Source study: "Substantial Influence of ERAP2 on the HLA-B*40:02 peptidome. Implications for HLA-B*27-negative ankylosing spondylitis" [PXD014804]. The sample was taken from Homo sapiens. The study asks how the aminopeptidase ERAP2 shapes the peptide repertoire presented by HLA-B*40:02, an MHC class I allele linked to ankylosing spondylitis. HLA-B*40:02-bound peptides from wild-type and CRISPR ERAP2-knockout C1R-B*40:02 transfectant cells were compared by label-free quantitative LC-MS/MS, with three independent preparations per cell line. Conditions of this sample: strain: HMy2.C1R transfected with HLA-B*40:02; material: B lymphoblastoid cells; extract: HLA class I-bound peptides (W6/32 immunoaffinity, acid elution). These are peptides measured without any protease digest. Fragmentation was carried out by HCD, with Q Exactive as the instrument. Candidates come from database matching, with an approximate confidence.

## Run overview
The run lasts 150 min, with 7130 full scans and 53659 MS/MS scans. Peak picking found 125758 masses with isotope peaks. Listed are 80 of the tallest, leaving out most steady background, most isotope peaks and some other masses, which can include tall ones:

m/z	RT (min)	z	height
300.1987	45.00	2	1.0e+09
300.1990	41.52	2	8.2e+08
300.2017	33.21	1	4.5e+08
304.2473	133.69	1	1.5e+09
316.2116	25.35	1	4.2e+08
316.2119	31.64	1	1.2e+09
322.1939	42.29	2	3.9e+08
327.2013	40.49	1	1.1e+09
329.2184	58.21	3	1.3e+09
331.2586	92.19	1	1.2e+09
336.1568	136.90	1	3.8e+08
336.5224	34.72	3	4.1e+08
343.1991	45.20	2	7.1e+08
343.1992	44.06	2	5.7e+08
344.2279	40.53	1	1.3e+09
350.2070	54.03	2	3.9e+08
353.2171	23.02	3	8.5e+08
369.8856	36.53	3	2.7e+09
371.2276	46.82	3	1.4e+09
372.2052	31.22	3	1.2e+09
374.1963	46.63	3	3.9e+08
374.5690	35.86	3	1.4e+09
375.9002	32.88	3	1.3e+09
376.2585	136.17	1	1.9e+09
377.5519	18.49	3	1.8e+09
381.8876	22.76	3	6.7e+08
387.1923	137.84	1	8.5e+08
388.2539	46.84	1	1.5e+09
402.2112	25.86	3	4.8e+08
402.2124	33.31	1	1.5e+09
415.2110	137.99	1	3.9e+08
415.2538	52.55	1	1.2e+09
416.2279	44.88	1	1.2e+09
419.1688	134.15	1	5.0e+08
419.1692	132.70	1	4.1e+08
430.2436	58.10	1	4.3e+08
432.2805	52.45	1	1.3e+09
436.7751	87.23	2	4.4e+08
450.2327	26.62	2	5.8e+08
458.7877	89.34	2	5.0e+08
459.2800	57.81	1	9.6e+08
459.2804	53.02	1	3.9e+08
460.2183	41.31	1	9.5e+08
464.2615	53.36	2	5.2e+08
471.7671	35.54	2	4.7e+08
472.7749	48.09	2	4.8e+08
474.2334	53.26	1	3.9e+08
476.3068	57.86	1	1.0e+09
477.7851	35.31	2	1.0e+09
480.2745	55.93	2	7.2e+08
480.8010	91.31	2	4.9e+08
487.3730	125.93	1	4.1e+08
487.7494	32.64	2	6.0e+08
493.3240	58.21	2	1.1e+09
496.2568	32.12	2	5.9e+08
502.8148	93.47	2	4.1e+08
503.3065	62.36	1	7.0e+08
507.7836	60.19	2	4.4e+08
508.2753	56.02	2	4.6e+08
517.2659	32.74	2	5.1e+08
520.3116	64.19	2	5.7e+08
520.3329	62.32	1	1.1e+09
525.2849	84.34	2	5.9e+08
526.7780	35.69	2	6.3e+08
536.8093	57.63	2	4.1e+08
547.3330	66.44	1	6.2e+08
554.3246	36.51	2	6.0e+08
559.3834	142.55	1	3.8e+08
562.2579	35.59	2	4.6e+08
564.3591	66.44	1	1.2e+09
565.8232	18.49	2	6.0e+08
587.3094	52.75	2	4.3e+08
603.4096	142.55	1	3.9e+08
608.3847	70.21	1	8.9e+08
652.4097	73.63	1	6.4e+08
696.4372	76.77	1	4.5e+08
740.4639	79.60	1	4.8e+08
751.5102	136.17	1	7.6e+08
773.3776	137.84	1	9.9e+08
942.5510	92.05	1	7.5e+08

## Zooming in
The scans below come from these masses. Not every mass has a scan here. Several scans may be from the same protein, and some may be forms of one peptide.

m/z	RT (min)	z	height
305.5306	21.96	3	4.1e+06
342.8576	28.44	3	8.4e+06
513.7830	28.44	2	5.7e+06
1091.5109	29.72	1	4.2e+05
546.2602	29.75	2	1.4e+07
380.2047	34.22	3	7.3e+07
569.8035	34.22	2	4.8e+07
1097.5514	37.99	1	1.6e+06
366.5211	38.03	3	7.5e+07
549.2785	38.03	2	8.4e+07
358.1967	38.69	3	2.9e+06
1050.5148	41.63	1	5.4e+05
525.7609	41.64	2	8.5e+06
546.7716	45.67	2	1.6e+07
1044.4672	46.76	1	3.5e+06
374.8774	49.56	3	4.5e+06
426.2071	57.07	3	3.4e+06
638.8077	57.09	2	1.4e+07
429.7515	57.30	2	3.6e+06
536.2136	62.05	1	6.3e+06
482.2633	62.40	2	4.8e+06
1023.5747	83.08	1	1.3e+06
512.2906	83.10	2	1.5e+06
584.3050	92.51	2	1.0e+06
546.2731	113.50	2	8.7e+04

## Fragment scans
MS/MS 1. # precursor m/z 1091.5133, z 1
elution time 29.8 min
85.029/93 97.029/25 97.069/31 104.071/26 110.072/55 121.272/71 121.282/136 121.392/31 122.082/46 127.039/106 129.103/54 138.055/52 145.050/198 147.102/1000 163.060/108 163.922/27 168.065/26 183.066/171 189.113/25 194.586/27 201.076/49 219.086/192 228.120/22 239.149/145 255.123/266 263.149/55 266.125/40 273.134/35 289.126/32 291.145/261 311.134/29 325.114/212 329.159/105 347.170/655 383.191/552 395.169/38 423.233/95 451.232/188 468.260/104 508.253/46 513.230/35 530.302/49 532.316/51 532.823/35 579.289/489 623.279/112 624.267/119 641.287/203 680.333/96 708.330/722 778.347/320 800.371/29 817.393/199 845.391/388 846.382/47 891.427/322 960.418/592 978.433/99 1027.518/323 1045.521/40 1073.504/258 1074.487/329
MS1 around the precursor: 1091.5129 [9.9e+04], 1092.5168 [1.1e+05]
Sequence: AELHQEHDL - 0.99
Fragment assignments:
| m/z | ion |
|---|---|
| 513.230 | y(4) |
| 641.287 | y(5) +Q |
| 778.347 | y(6) +H |
| 891.427 | y(7) +L |
| 451.232 | b(4) |
| 579.289 | b(5) +Q |
| 708.330 | b(6) +E |
| 845.391 | b(7) +H |
| 960.418 | b(8) +D |
| 623.279 | y(5)-H2O |
| 624.267 | y(5)-NH3 |
| 423.233 | a(4) |
| 680.333 | a(6) |
| 817.393 | a(7) |
| 1073.504 | prec-H2O |
| 1074.487 | prec-NH3 |
| 266.125 | int HQ |
| 395.169 | int HQE |
| 508.253 | int ELHQ |
| 110.072 | H immonium |

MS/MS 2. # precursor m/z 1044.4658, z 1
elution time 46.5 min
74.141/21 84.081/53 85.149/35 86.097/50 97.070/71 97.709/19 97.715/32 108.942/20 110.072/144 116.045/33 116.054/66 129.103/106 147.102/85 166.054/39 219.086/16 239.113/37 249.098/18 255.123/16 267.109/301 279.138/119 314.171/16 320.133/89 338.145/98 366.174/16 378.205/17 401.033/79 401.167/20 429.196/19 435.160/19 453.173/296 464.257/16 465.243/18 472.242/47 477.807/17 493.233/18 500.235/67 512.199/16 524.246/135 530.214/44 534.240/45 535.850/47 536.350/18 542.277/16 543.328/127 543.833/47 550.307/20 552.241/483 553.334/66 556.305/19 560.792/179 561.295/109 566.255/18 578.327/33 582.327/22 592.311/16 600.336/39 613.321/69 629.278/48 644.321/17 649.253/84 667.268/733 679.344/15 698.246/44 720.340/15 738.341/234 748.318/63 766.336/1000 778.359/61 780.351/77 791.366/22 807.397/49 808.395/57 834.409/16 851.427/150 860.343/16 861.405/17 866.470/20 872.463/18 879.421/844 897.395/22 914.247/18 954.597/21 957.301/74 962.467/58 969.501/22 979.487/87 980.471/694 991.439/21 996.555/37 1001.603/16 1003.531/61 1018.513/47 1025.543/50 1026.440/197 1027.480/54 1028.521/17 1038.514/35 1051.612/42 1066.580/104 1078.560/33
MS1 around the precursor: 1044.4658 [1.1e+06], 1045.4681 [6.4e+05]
Sequence: HEADVDVLM[+15.9949] - 0.99
Fragment assignments:
| m/z | ion |
|---|---|
| 166.054 | y(1) +M[+15.9949] |
| 279.138 | y(2) +L |
| 378.205 | y(3) +V |
| 493.233 | y(4) +D |
| 778.359 | y(7) +ADV |
| 267.109 | b(2) +HE |
| 338.145 | b(3) +A |
| 453.173 | b(4) +D |
| 552.241 | b(5) +V |
| 667.268 | b(6) +D |
| 766.336 | b(7) +V |
| 879.421 | b(8) +L |
| 435.160 | b(4)-H2O |
| 649.253 | b(6)-H2O |
| 748.318 | b(7)-H2O |
| 861.405 | b(8)-H2O |
| 239.113 | a(2) |
| 524.246 | a(5) |
| 738.341 | a(7) |
| 851.427 | a(8) |
| 980.471 | prec-CH4SO |
| 314.171 | int VDV |
| 401.167 | int ADVD |
| 429.196 | int DVDV |
| 86.097 | L/I immonium |
| 110.072 | H immonium |

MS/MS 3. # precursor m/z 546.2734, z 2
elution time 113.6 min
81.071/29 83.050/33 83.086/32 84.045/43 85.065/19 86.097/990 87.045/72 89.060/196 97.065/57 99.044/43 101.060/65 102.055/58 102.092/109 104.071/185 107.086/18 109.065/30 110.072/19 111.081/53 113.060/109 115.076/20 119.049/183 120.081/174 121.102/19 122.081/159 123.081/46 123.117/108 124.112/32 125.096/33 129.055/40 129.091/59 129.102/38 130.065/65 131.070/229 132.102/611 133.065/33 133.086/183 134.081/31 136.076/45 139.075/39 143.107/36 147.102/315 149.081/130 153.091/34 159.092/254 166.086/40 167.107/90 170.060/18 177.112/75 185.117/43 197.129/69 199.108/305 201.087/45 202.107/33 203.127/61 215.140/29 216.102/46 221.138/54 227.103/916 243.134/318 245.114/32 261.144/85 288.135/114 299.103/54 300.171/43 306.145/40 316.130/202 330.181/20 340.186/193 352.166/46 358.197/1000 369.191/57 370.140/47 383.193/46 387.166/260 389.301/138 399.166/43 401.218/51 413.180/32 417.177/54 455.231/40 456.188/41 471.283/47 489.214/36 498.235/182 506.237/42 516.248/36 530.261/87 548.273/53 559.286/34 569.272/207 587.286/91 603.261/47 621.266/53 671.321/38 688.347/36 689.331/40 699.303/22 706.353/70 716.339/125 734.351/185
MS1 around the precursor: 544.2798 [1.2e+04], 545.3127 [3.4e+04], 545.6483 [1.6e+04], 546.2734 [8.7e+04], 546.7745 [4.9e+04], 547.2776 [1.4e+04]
Sequence: WEAFSLPEL - 0.99
Fragment assignments:
| m/z | ion |
|---|---|
| 132.102 | y(1) +L |
| 261.144 | y(2) +E |
| 358.197 | y(3) +P |
| 471.283 | y(4) +L |
| 316.130 | b(2) +WE |
| 387.166 | b(3) +A |
| 621.266 | b(5) +FS |
| 734.351 | b(6) +L |
| 243.134 | y(2)-H2O |
| 340.186 | y(3)-H2O |
| 603.261 | b(5)-H2O |
| 716.339 | b(6)-H2O |
| 288.135 | a(2) |
| 706.353 | a(6) |
| 199.108 | int PE-CO |
| 201.087 | int EA |
| 227.103 | int PE |
| 306.145 | int AFS |
| 84.045 | E-H2O immonium |
| 86.097 | L/I immonium |
| 102.055 | E immonium |
| 120.081 | F immonium |
| 159.092 | W immonium |

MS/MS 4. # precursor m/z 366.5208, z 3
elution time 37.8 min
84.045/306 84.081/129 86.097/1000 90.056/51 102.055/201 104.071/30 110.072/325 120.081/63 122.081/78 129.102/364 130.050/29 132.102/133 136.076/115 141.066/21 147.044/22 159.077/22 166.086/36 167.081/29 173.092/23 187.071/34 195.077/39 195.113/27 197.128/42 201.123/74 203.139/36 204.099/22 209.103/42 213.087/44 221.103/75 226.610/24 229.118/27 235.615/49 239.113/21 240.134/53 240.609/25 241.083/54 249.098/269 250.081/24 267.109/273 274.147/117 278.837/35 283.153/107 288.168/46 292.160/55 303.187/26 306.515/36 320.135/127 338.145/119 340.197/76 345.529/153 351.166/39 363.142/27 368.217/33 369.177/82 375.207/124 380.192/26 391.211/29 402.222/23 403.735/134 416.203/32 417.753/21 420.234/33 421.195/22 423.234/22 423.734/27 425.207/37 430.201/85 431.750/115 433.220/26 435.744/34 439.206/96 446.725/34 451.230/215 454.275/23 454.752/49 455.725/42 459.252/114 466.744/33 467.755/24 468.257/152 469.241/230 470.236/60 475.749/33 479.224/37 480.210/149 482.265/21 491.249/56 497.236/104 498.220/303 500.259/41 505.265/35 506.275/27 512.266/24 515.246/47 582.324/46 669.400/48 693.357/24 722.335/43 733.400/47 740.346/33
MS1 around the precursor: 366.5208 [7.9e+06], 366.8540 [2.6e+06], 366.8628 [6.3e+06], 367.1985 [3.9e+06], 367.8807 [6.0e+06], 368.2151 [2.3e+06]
Sequence: EEKEIEHAL - 0.99
Fragment assignments:
| m/z | ion |
|---|---|
| 132.102 | y(1) +L |
| 203.139 | y(2) +A |
| 340.197 | y(3) +H |
| 469.241 | y(4) +E |
| 582.324 | y(5) +I |
| 420.234 | y(7)^2+ +KE |
| 451.230 | y(4)-H2O |
| 693.357 | y(6)-H2O |
| 475.749 | y(8)-H2O^2+ |
| 241.083 | b(2)-H2O |
| 369.177 | b(3)-H2O |
| 498.220 | b(4)-H2O |
| 740.346 | b(6)-H2O |
| 439.206 | b(7)-H2O^2+ |
| 102.055 | a(1) |
| 320.135 | int EHA-H2O |
| 338.145 | int EHA |
| 380.192 | int IEH |
| 84.045 | E-H2O immonium |
| 84.081 | K-NH3 immonium |
| 86.097 | L/I immonium |
| 110.072 | H immonium |

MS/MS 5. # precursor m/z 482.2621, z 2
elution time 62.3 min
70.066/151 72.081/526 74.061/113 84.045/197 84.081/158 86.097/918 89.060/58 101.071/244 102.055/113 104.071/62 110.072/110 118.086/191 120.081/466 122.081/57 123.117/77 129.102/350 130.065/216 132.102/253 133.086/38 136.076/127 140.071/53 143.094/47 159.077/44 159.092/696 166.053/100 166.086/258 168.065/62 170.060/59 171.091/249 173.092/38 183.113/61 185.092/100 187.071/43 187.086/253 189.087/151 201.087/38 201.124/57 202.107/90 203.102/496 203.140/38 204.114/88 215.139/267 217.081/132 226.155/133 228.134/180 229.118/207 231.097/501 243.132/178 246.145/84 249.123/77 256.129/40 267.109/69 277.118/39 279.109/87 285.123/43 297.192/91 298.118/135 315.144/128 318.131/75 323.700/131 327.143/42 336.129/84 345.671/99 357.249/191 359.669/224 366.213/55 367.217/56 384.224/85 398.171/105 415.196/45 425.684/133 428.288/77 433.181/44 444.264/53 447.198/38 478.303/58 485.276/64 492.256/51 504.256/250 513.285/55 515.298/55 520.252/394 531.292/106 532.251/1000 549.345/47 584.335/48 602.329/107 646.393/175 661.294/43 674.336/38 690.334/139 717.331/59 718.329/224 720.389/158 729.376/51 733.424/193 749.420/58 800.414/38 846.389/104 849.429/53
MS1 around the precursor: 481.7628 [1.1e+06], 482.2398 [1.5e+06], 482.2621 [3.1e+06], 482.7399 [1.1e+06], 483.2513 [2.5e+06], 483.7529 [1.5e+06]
Sequence: TESPAKFAL - 0.99
Fragment assignments:
| m/z | ion |
|---|---|
| 132.102 | y(1) +L |
| 203.140 | y(2) +A |
| 478.303 | y(4) +KF |
| 549.345 | y(5) +A |
| 646.393 | y(6) +P |
| 323.700 | y(6)^2+ |
| 733.424 | y(7) +S |
| 367.217 | y(7)^2+ |
| 231.097 | b(2) +TE |
| 318.131 | b(3) +S |
| 74.061 | a(1) |
| 203.102 | a(2) |
| 256.129 | int SPA |
| 297.192 | int PAK |
| 384.224 | int SPAK |
| 444.264 | int PAKF |
| 515.298 | int PAKFA |
| 70.066 | P immonium |
| 84.045 | E-H2O immonium |
| 84.081 | K-NH3 immonium |
| 86.097 | L/I immonium |
| 102.055 | E immonium |
| 120.081 | F immonium |

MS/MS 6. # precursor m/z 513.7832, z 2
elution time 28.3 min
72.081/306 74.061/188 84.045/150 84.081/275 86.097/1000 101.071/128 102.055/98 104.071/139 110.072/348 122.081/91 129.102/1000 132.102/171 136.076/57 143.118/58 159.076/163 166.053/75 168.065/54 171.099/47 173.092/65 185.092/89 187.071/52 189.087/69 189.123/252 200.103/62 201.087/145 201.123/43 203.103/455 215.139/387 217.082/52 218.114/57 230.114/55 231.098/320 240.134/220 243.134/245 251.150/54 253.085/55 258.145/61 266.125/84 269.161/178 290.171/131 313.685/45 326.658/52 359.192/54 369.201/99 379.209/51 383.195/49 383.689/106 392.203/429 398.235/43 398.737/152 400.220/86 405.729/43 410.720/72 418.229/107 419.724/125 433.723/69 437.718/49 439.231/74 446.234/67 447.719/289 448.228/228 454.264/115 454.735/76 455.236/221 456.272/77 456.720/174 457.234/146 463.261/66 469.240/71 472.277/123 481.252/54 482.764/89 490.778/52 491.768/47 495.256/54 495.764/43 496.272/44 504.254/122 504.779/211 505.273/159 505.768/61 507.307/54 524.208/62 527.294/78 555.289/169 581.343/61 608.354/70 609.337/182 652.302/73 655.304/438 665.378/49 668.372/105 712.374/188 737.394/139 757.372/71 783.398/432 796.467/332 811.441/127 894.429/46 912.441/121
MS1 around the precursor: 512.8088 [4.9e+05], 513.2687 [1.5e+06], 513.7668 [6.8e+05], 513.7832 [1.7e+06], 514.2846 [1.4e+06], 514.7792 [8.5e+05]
Sequence: TEKIHQTGL - 0.99
Fragment assignments:
| m/z | ion |
|---|---|
| 132.102 | y(1) +L |
| 189.123 | y(2) +G |
| 290.171 | y(3) +T |
| 418.229 | y(4) +Q |
| 555.289 | y(5) +H |
| 668.372 | y(6) +I |
| 796.467 | y(7) +K |
| 398.737 | y(7)^2+ |
| 463.261 | y(8)^2+ +E |
| 231.098 | b(2) +TE |
| 359.192 | b(3) +K |
| 472.277 | b(4) +I |
| 609.337 | b(5) +H |
| 737.394 | b(6) +Q |
| 369.201 | b(6)^2+ |
| 419.724 | b(7)^2+ +T |
| 400.220 | y(4)-H2O |
| 454.264 | b(4)-H2O |
| 410.720 | b(7)-H2O^2+ |
| 439.231 | b(8)-H2O^2+ |
| 74.061 | a(1) |
| 203.103 | a(2) |
| 581.343 | a(5) |
| 504.779 | prec-H2O^2+ |
| 505.273 | prec-NH3^2+ |
| 379.209 | int IHQ |
| 507.307 | int KIHQ |
| 84.045 | E-H2O immonium |
| 84.081 | K-NH3 immonium |
| 86.097 | L/I immonium |
| 101.071 | Q immonium |
| 102.055 | E immonium |
| 110.072 | H immonium |
Probable second peptide in the scan: IEKGEAEHL/2 at m/z 513.27, with b(2) 243.134, y(2) 269.161, y(4) 469.240, y(6) 655.304, b(7) 757.372, y(7) 783.398, b(8) 894.429, y(8) 912.441

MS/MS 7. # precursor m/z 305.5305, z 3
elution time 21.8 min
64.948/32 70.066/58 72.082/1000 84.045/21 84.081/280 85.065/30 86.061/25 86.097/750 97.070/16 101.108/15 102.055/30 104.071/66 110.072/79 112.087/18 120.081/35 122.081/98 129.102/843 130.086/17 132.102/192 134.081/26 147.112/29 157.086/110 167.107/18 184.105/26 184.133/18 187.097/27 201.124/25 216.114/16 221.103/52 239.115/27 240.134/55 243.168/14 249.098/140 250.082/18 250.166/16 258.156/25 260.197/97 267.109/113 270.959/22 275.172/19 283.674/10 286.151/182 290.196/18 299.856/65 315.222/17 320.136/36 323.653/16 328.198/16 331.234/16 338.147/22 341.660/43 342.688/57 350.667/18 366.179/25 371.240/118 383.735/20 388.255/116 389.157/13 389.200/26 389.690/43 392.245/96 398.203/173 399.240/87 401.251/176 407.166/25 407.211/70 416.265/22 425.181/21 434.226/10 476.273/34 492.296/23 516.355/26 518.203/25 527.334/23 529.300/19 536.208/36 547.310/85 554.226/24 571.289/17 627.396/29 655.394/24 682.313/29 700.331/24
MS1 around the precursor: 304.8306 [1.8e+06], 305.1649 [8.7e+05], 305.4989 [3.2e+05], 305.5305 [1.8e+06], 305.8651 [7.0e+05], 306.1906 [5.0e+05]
Sequence: RELKGAKL - 0.99
Fragment assignments:
| m/z | ion |
|---|---|
| 132.102 | y(1) +L |
| 260.197 | y(2) +K |
| 331.234 | y(3) +A |
| 388.255 | y(4) +G |
| 516.355 | y(5) +K |
| 315.222 | y(6)^2+ +L |
| 286.151 | b(2) +RE |
| 399.240 | b(3) +L |
| 527.334 | b(4) +K |
| 655.394 | b(6) +GA |
| 328.198 | b(6)^2+ |
| 392.245 | b(7)^2+ +K |
| 243.168 | y(2)-NH3 |
| 250.166 | y(5)-NH3^2+ |
| 283.674 | b(5)-H2O^2+ |
| 383.735 | b(7)-NH3^2+ |
| 258.156 | a(2) |
| 371.240 | a(3) |
| 627.396 | a(6) |
| 299.856 | prec-NH3^3+ |
| 84.045 | E-H2O immonium |
| 84.081 | K-NH3 immonium |
| 86.097 | L/I immonium |
| 101.108 | K immonium |
| 102.055 | E immonium |
| 112.087 | R-NH3 immonium |

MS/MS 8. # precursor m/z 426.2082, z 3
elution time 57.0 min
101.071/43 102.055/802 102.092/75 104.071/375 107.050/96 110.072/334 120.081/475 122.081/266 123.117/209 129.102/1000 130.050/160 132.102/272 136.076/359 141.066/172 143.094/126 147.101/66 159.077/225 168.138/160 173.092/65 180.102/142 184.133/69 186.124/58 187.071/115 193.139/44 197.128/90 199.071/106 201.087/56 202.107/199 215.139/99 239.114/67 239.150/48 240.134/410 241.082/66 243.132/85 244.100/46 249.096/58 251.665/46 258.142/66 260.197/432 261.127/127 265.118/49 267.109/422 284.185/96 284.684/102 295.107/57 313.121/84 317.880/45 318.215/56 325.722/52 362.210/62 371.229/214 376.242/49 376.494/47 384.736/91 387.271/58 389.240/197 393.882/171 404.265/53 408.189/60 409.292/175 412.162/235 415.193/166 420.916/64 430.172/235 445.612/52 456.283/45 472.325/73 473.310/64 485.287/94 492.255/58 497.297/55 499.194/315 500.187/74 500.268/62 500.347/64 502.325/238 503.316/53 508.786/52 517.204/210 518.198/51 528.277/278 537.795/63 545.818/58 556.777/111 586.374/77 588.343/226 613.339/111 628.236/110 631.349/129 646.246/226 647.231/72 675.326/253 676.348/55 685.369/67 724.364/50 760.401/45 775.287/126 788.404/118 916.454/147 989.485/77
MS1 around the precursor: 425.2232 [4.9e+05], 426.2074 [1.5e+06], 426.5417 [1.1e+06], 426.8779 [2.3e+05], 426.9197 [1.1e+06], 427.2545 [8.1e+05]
Sequence: HEYSEELEKL - 0.99
Fragment assignments:
| m/z | ion |
|---|---|
| 132.102 | y(1) +L |
| 260.197 | y(2) +K |
| 389.240 | y(3) +E |
| 502.325 | y(4) +L |
| 251.665 | y(4)^2+ |
| 267.109 | b(2) +HE |
| 430.172 | b(3) +Y |
| 517.204 | b(4) +S |
| 646.246 | b(5) +E |
| 775.287 | b(6) +E |
| 371.229 | y(3)-H2O |
| 249.096 | b(2)-H2O |
| 412.162 | b(3)-H2O |
| 499.194 | b(4)-H2O |
| 628.236 | b(5)-H2O |
| 239.114 | a(2) |
| 500.268 | int ELEK |
| 102.055 | E immonium |
| 110.072 | H immonium |
| 136.076 | Y immonium |

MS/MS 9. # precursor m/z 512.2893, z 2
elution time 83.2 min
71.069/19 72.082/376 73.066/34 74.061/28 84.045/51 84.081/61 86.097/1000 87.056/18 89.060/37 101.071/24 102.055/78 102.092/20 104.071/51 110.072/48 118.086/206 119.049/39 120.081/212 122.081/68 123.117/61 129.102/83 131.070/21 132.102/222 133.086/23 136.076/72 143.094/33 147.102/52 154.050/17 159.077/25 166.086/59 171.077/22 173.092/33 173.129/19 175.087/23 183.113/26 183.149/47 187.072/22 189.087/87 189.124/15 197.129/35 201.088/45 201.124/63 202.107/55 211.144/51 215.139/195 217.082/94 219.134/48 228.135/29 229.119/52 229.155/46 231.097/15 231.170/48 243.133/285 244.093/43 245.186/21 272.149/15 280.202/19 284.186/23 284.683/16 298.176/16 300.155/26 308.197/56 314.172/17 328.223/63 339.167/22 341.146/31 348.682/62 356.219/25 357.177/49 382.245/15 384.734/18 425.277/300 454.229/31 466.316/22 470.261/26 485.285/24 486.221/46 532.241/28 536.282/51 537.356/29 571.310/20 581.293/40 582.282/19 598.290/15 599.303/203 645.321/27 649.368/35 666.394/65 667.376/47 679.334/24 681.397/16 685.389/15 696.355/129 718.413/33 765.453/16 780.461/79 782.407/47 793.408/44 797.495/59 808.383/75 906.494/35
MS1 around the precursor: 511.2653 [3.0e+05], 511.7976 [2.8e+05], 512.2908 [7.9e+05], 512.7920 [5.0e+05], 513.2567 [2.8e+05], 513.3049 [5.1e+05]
Sequence: IELNEPPLV - 0.99
Fragment assignments:
| m/z | ion |
|---|---|
| 118.086 | y(1) +V |
| 231.170 | y(2) +L |
| 328.223 | y(3) +P |
| 425.277 | y(4) +P |
| 243.133 | b(2) +IE |
| 356.219 | b(3) +L |
| 470.261 | b(4) +N |
| 599.303 | b(5) +E |
| 696.355 | b(6) +P |
| 793.408 | b(7) +P |
| 906.494 | b(8) +L |
| 581.293 | b(5)-H2O |
| 582.282 | b(5)-NH3 |
| 679.334 | b(6)-NH3 |
| 215.139 | a(2) |
| 571.310 | a(5) |
| 183.149 | int PL-CO |
| 211.144 | int PL |
| 228.135 | int LN |
| 244.093 | int NE |
| 308.197 | int PPL |
| 339.167 | int ELN-H2O |
| 341.146 | int NEP |
| 357.177 | int ELN |
| 454.229 | int LNEP |
| 486.221 | int ELNE |
| 72.082 | V immonium |
| 84.045 | E-H2O immonium |
| 86.097 | L/I immonium |
| 87.056 | N immonium |
| 102.055 | E immonium |

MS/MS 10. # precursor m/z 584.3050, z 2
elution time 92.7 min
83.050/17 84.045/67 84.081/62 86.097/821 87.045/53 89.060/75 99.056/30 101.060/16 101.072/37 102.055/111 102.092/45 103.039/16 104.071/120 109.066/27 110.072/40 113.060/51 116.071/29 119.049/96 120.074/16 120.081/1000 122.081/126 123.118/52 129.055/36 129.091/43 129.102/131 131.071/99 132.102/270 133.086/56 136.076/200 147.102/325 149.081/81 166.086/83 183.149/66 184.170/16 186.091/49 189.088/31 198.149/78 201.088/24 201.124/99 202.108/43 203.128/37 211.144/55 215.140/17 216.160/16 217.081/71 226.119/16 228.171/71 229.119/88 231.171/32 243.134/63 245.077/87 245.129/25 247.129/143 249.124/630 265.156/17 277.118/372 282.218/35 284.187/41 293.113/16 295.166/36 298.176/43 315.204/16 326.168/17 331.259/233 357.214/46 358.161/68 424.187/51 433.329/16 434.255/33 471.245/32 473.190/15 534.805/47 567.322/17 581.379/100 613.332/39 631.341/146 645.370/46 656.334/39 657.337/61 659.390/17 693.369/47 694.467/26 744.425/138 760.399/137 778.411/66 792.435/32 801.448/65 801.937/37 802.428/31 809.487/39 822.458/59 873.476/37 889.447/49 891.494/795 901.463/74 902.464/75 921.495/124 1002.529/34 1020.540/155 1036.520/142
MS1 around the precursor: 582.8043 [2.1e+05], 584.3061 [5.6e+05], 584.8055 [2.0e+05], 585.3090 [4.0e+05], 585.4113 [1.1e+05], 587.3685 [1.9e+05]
Sequence: FEFIRVEDI - 0.99
Fragment assignments:
| m/z | ion |
|---|---|
| 132.102 | y(1) +I |
| 247.129 | y(2) +D |
| 631.341 | y(5) +RVE |
| 744.425 | y(6) +I |
| 891.494 | y(7) +F |
| 1020.540 | y(8) +E |
| 277.118 | b(2) +FE |
| 424.187 | b(3) +F |
| 693.369 | b(5) +IR |
| 792.435 | b(6) +V |
| 1036.520 | b(8) +ED |
| 229.119 | y(2)-H2O |
| 358.161 | y(3)-H2O |
| 613.332 | y(5)-H2O |
| 873.476 | y(7)-H2O |
| 1002.529 | y(8)-H2O |
| 249.124 | a(2) |
| 217.081 | int ED-CO |
| 245.077 | int ED |
| 84.045 | E-H2O immonium |
| 86.097 | L/I immonium |
| 102.055 | E immonium |
| 120.081 | F immonium |

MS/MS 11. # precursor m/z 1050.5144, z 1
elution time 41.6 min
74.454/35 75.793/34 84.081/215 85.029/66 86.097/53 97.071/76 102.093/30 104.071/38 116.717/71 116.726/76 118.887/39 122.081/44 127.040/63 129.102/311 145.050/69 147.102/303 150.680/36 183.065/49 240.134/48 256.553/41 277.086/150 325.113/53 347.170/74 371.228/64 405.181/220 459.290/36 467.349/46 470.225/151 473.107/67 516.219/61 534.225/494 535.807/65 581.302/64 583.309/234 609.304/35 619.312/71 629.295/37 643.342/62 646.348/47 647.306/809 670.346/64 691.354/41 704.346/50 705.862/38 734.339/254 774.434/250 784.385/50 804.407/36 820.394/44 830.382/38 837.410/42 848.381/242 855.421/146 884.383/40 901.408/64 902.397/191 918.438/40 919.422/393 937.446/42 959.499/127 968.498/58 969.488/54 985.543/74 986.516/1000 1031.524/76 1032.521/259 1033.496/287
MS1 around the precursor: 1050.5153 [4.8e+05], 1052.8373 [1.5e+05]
Sequence: M[+15.9949]EKEISNAL - 0.99
Fragment assignments:
| m/z | ion |
|---|---|
| 646.348 | y(6) |
| 774.434 | y(7) +K |
| 277.086 | b(2) +M[+15.9949]E |
| 405.181 | b(3) +K |
| 534.225 | b(4) +E |
| 647.306 | b(5) +I |
| 734.339 | b(6) +S |
| 848.381 | b(7) +N |
| 919.422 | b(8) +A |
| 470.225 | b(4)-CH4SO |
| 516.219 | b(4)-H2O |
| 583.309 | b(5)-CH4SO |
| 629.295 | b(5)-H2O |
| 670.346 | b(6)-CH4SO |
| 784.385 | b(7)-CH4SO |
| 830.382 | b(7)-H2O |
| 855.421 | b(8)-CH4SO |
| 901.408 | b(8)-H2O |
| 902.397 | b(8)-NH3 |
| 619.312 | a(5) |
| 986.516 | prec-CH4SO |
| 1033.496 | prec-NH3 |
| 371.228 | int KEI |
| 84.081 | K-NH3 immonium |
| 86.097 | L/I immonium |

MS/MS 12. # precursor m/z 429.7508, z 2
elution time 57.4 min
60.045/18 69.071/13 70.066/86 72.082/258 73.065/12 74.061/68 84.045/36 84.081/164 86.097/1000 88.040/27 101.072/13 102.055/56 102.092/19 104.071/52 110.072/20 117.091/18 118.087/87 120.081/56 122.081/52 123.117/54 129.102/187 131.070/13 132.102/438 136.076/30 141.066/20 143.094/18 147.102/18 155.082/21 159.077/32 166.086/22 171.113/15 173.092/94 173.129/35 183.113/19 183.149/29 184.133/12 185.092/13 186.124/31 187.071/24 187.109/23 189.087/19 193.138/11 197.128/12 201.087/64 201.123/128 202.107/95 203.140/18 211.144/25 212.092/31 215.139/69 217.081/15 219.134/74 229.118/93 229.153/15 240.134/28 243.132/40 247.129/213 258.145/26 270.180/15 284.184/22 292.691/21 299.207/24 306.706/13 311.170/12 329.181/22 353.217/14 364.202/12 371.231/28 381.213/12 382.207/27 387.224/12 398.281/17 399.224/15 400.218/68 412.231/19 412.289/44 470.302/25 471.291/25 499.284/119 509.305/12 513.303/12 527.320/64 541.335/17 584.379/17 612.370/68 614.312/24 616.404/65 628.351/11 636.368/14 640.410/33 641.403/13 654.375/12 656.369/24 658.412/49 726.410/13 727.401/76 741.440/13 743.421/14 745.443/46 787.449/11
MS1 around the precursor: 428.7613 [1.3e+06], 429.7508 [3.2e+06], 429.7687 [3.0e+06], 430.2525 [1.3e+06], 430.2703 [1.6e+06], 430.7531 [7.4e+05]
Sequence: AEKAVIDL - 0.90 / AEKLGLDI - 0.05
Fragment assignments (top candidate):
| m/z | ion |
|---|---|
| 132.102 | y(1) +L |
| 247.129 | y(2) +D |
| 658.412 | y(6) |
| 787.449 | y(7) +E |
| 201.087 | b(2) +AE |
| 329.181 | b(3) +K |
| 400.218 | b(4) +A |
| 499.284 | b(5) +V |
| 612.370 | b(6) +I |
| 727.401 | b(7) +D |
| 364.202 | b(7)^2+ |
| 229.118 | y(2)-H2O |
| 640.410 | y(6)-H2O |
| 311.170 | b(3)-H2O |
| 382.207 | b(4)-H2O |
| 173.092 | a(2) |
| 471.291 | a(5) |
| 584.379 | a(6) |
| 171.113 | int AV |
| 240.134 | int EK-H2O |
| 258.145 | int EK |
| 299.207 | int KAV |
| 399.224 | int AVID |
| 412.289 | int KAVI |
| 72.082 | V immonium |
| 84.045 | E-H2O immonium |
| 84.081 | K-NH3 immonium |
| 86.097 | L/I immonium |
| 88.040 | D immonium |
| 102.055 | E immonium |

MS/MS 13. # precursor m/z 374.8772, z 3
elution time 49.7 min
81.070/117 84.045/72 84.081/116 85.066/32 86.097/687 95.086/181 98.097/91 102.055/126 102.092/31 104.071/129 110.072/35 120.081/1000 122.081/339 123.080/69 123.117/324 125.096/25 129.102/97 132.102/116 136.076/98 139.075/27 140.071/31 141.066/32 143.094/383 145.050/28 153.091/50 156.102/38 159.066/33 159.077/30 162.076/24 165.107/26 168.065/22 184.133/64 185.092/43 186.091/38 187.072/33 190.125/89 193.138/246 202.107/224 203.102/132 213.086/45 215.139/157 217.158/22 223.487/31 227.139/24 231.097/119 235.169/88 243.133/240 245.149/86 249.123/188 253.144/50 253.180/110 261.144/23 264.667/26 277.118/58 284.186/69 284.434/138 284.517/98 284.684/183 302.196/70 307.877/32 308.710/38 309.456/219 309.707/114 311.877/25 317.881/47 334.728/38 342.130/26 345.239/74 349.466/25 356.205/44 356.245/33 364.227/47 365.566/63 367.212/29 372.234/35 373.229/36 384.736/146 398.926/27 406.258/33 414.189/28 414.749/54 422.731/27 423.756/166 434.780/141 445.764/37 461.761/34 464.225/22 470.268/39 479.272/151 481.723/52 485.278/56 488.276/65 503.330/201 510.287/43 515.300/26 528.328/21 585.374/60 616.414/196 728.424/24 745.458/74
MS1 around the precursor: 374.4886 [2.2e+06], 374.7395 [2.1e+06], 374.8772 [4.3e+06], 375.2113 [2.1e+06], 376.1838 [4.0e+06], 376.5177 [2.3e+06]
Sequence: FETEISRKL - 0.99
Fragment assignments:
| m/z | ion |
|---|---|
| 132.102 | y(1) +L |
| 503.330 | y(4) +SRK |
| 616.414 | y(5) +I |
| 308.710 | y(5)^2+ |
| 745.458 | y(6) +E |
| 373.229 | y(6)^2+ |
| 423.756 | y(7)^2+ +T |
| 488.276 | y(8)^2+ +E |
| 277.118 | b(2) +FE |
| 728.424 | y(6)-NH3 |
| 364.227 | y(6)-H2O^2+ |
| 414.749 | y(7)-H2O^2+ |
| 479.272 | y(8)-H2O^2+ |
| 249.123 | a(2) |
| 372.234 | int SRK |
| 84.045 | E-H2O immonium |
| 84.081 | K-NH3 immonium |
| 86.097 | L/I immonium |
| 102.055 | E immonium |
| 120.081 | F immonium |

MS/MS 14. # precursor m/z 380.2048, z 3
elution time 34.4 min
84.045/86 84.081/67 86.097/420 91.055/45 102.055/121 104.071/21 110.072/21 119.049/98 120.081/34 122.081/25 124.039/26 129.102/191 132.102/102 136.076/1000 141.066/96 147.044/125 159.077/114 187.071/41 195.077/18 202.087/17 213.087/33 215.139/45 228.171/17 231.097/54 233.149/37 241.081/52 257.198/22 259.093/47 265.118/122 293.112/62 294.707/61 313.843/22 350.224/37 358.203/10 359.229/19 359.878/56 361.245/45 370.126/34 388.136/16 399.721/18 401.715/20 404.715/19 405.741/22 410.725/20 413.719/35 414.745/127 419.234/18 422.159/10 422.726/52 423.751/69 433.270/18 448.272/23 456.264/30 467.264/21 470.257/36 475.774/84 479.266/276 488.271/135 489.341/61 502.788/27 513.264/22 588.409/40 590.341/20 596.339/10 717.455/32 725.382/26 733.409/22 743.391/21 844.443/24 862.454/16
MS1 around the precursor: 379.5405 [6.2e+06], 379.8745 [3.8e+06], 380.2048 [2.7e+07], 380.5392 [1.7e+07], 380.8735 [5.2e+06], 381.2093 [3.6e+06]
Sequence: YEEEVKKTL - 0.99
Fragment assignments:
| m/z | ion |
|---|---|
| 132.102 | y(1) +L |
| 233.149 | y(2) +T |
| 361.245 | y(3) +K |
| 489.341 | y(4) +K |
| 588.409 | y(5) +V |
| 294.707 | y(5)^2+ |
| 717.455 | y(6) +E |
| 359.229 | y(6)^2+ |
| 423.751 | y(7)^2+ +E |
| 488.271 | y(8)^2+ +E |
| 293.112 | b(2) +YE |
| 422.159 | b(3) +E |
| 215.139 | y(2)-H2O |
| 350.224 | y(6)-H2O^2+ |
| 414.745 | y(7)-H2O^2+ |
| 479.266 | y(8)-H2O^2+ |
| 265.118 | a(2) |
| 228.171 | int VK |
| 231.097 | int EE-CO |
| 241.081 | int EE-H2O |
| 257.198 | int KK |
| 259.093 | int EE |
| 370.126 | int EEE-H2O |
| 388.136 | int EEE |
| 84.045 | E-H2O immonium |
| 84.081 | K-NH3 immonium |
| 86.097 | L/I immonium |
| 102.055 | E immonium |
| 136.076 | Y immonium |

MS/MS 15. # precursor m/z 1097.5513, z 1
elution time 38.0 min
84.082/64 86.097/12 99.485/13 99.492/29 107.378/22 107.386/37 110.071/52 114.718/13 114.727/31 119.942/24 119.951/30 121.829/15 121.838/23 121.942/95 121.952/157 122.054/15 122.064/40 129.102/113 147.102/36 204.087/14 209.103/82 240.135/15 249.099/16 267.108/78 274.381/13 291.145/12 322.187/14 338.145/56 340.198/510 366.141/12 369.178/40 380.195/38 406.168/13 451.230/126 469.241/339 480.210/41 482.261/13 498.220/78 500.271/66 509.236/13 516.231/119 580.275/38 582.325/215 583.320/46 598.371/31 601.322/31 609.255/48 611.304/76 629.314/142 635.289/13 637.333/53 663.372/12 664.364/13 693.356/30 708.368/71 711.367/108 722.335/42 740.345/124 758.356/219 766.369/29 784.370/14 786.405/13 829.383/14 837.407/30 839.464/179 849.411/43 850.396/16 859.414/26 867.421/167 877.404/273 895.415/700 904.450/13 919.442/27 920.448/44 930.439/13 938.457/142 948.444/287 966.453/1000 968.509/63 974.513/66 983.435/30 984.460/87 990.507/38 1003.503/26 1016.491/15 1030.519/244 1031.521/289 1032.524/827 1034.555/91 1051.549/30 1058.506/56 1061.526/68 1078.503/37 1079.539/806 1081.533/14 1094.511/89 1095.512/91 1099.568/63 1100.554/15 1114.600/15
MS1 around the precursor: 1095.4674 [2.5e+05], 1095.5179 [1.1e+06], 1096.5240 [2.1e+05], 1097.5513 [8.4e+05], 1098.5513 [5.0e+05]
The same neutral mass as scan 4, in a different charge state and at about the same time. The peaks in common include that scan's y(3), y(4) and y(5).
Sequence: EEKEIEHAL - 0.99
Fragment assignments:
| m/z | ion |
|---|---|
| 340.198 | y(3) +HAL |
| 469.241 | y(4) +E |
| 582.325 | y(5) +I |
| 711.367 | y(6) +E |
| 839.464 | y(7) +K |
| 968.509 | y(8) +E |
| 516.231 | b(4) |
| 629.314 | b(5) +I |
| 758.356 | b(6) +E |
| 895.415 | b(7) +H |
| 966.453 | b(8) +A |
| 322.187 | y(3)-H2O |
| 451.230 | y(4)-H2O |
| 693.356 | y(6)-H2O |
| 498.220 | b(4)-H2O |
| 611.304 | b(5)-H2O |
| 740.345 | b(6)-H2O |
| 877.404 | b(7)-H2O |
| 948.444 | b(8)-H2O |
| 601.322 | a(5) |
| 867.421 | a(7) |
| 938.457 | a(8) |
| 1079.539 | prec-H2O |
| 209.103 | int HA |
| 249.099 | int EH-H2O |
| 267.108 | int EH |
| 338.145 | int EHA |
| 380.195 | int IEH |
| 500.271 | int EKEI |
| 509.236 | int EIEH |
| 84.082 | K-NH3 immonium |
| 86.097 | L/I immonium |
| 110.071 | H immonium |

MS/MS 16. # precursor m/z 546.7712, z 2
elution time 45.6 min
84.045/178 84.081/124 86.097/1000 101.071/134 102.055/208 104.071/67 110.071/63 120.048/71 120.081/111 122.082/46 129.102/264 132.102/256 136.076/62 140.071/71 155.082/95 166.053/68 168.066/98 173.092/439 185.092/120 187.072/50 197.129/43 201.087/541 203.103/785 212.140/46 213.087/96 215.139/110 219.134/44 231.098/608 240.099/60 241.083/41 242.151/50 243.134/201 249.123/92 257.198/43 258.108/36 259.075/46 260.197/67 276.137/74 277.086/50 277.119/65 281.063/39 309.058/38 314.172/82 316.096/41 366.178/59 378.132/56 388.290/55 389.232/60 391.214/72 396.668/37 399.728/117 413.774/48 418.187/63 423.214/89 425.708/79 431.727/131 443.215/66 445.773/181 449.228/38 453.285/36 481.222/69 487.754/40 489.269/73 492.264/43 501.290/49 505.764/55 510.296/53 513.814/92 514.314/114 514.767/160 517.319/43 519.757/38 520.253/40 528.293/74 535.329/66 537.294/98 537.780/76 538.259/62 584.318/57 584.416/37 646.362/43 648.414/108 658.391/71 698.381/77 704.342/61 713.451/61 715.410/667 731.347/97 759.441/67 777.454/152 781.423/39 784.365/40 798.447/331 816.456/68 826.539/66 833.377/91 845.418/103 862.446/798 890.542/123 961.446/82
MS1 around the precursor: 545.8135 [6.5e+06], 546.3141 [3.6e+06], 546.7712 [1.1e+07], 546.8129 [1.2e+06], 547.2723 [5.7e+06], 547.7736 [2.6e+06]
Sequence: TEM[+15.9949]GLREQL - 0.99
Fragment assignments:
| m/z | ion |
|---|---|
| 132.102 | y(1) +L |
| 658.391 | y(5) |
| 715.410 | y(6) +G |
| 862.446 | y(7) +M[+15.9949] |
| 431.727 | y(7)^2+ |
| 231.098 | b(2) +TE |
| 378.132 | b(3) +M[+15.9949] |
| 704.342 | b(6) +GLR |
| 833.377 | b(7) +E |
| 961.446 | b(8) +Q |
| 481.222 | b(8)^2+ |
| 242.151 | y(2)-H2O |
| 243.134 | y(2)-NH3 |
| 698.381 | y(6)-NH3 |
| 798.447 | y(7)-CH4SO |
| 845.418 | y(7)-NH3 |
| 399.728 | y(7)-CH4SO^2+ |
| 423.214 | y(7)-NH3^2+ |
| 213.087 | b(2)-H2O |
| 203.103 | a(2) |
| 538.259 | prec-NH3^2+ |
| 240.099 | int EQ-H2O |
| 258.108 | int EQ |
| 259.075 | int EM[+15.9949]-H2O |
| 277.086 | int EM[+15.9949] |
| 84.045 | E-H2O immonium |
| 86.097 | L/I immonium |
| 101.071 | Q immonium |
| 102.055 | E immonium |
Probable second peptide in the scan: AEIEIM[+15.9949]KKL/2 at m/z 545.81, with b(2) 201.087, y(2) 260.197, b(3) 314.172, y(3) 388.290, b(4) 443.215, y(4) 535.329, y(5) 648.414, y(6) 777.454, y(7) 890.542

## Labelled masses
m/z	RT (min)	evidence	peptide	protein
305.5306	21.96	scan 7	RELKGAKL	SMC1A
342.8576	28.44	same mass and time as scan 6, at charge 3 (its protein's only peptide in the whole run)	TEKIHQTGL	UPF1 (rests on one peptide)
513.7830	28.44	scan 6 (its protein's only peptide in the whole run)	TEKIHQTGL	UPF1 (rests on one peptide)
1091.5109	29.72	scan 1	AELHQEHDL	CNOT1
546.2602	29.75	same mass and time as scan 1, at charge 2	AELHQEHDL	CNOT1
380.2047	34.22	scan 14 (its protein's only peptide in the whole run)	YEEEVKKTL	ECHDC1 (rests on one peptide)
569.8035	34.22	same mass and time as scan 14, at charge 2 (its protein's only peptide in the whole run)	YEEEVKKTL	ECHDC1 (rests on one peptide)
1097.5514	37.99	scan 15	EEKEIEHAL	CDC6
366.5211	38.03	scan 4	EEKEIEHAL	CDC6
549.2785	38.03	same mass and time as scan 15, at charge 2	EEKEIEHAL	CDC6
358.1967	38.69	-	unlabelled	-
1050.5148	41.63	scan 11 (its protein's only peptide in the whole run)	M[+15.9949]EKEISNAL	SENP2 (rests on one peptide)
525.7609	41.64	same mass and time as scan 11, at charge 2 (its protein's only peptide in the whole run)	M[+15.9949]EKEISNAL	SENP2 (rests on one peptide)
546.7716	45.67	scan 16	TEM[+15.9949]GLREQL	FAM199X
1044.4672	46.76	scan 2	HEADVDVLM[+15.9949]	FAM199X
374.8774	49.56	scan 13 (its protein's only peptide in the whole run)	FETEISRKL	HSPA13 (rests on one peptide)
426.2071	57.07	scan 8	HEYSEELEKL	SMC1A
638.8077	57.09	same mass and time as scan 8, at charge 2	HEYSEELEKL	SMC1A
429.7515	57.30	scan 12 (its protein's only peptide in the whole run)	AEKAVIDL	U2AF1 (rests on one peptide)
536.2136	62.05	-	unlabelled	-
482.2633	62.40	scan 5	TESPAKFAL	RASSF3
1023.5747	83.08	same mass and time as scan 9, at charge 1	IELNEPPLV	PSMB6
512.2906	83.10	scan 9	IELNEPPLV	PSMB6
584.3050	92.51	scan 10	FEFIRVEDI	PPP4R3A (or a close relative)
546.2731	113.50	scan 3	WEAFSLPEL	RASSF3

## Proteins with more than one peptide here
- Scans 2 and 16: 2 peptides of Protein FAM199X (FAM199X, Q6PEV8). These scans cover residues 202-210 and 380-388 of its 388 residues.
- Scans 3 and 5: 2 peptides of Ras association domain-containing protein 3 (RASSF3, Q86WH2). These scans cover residues 135-143 and 190-198 of its 238 residues.
- Scans 7 and 8: 2 peptides of Structural maintenance of chromosomes protein 1A (SMC1A, Q14683). These scans cover residues 115-124 and 586-593 of its 1233 residues.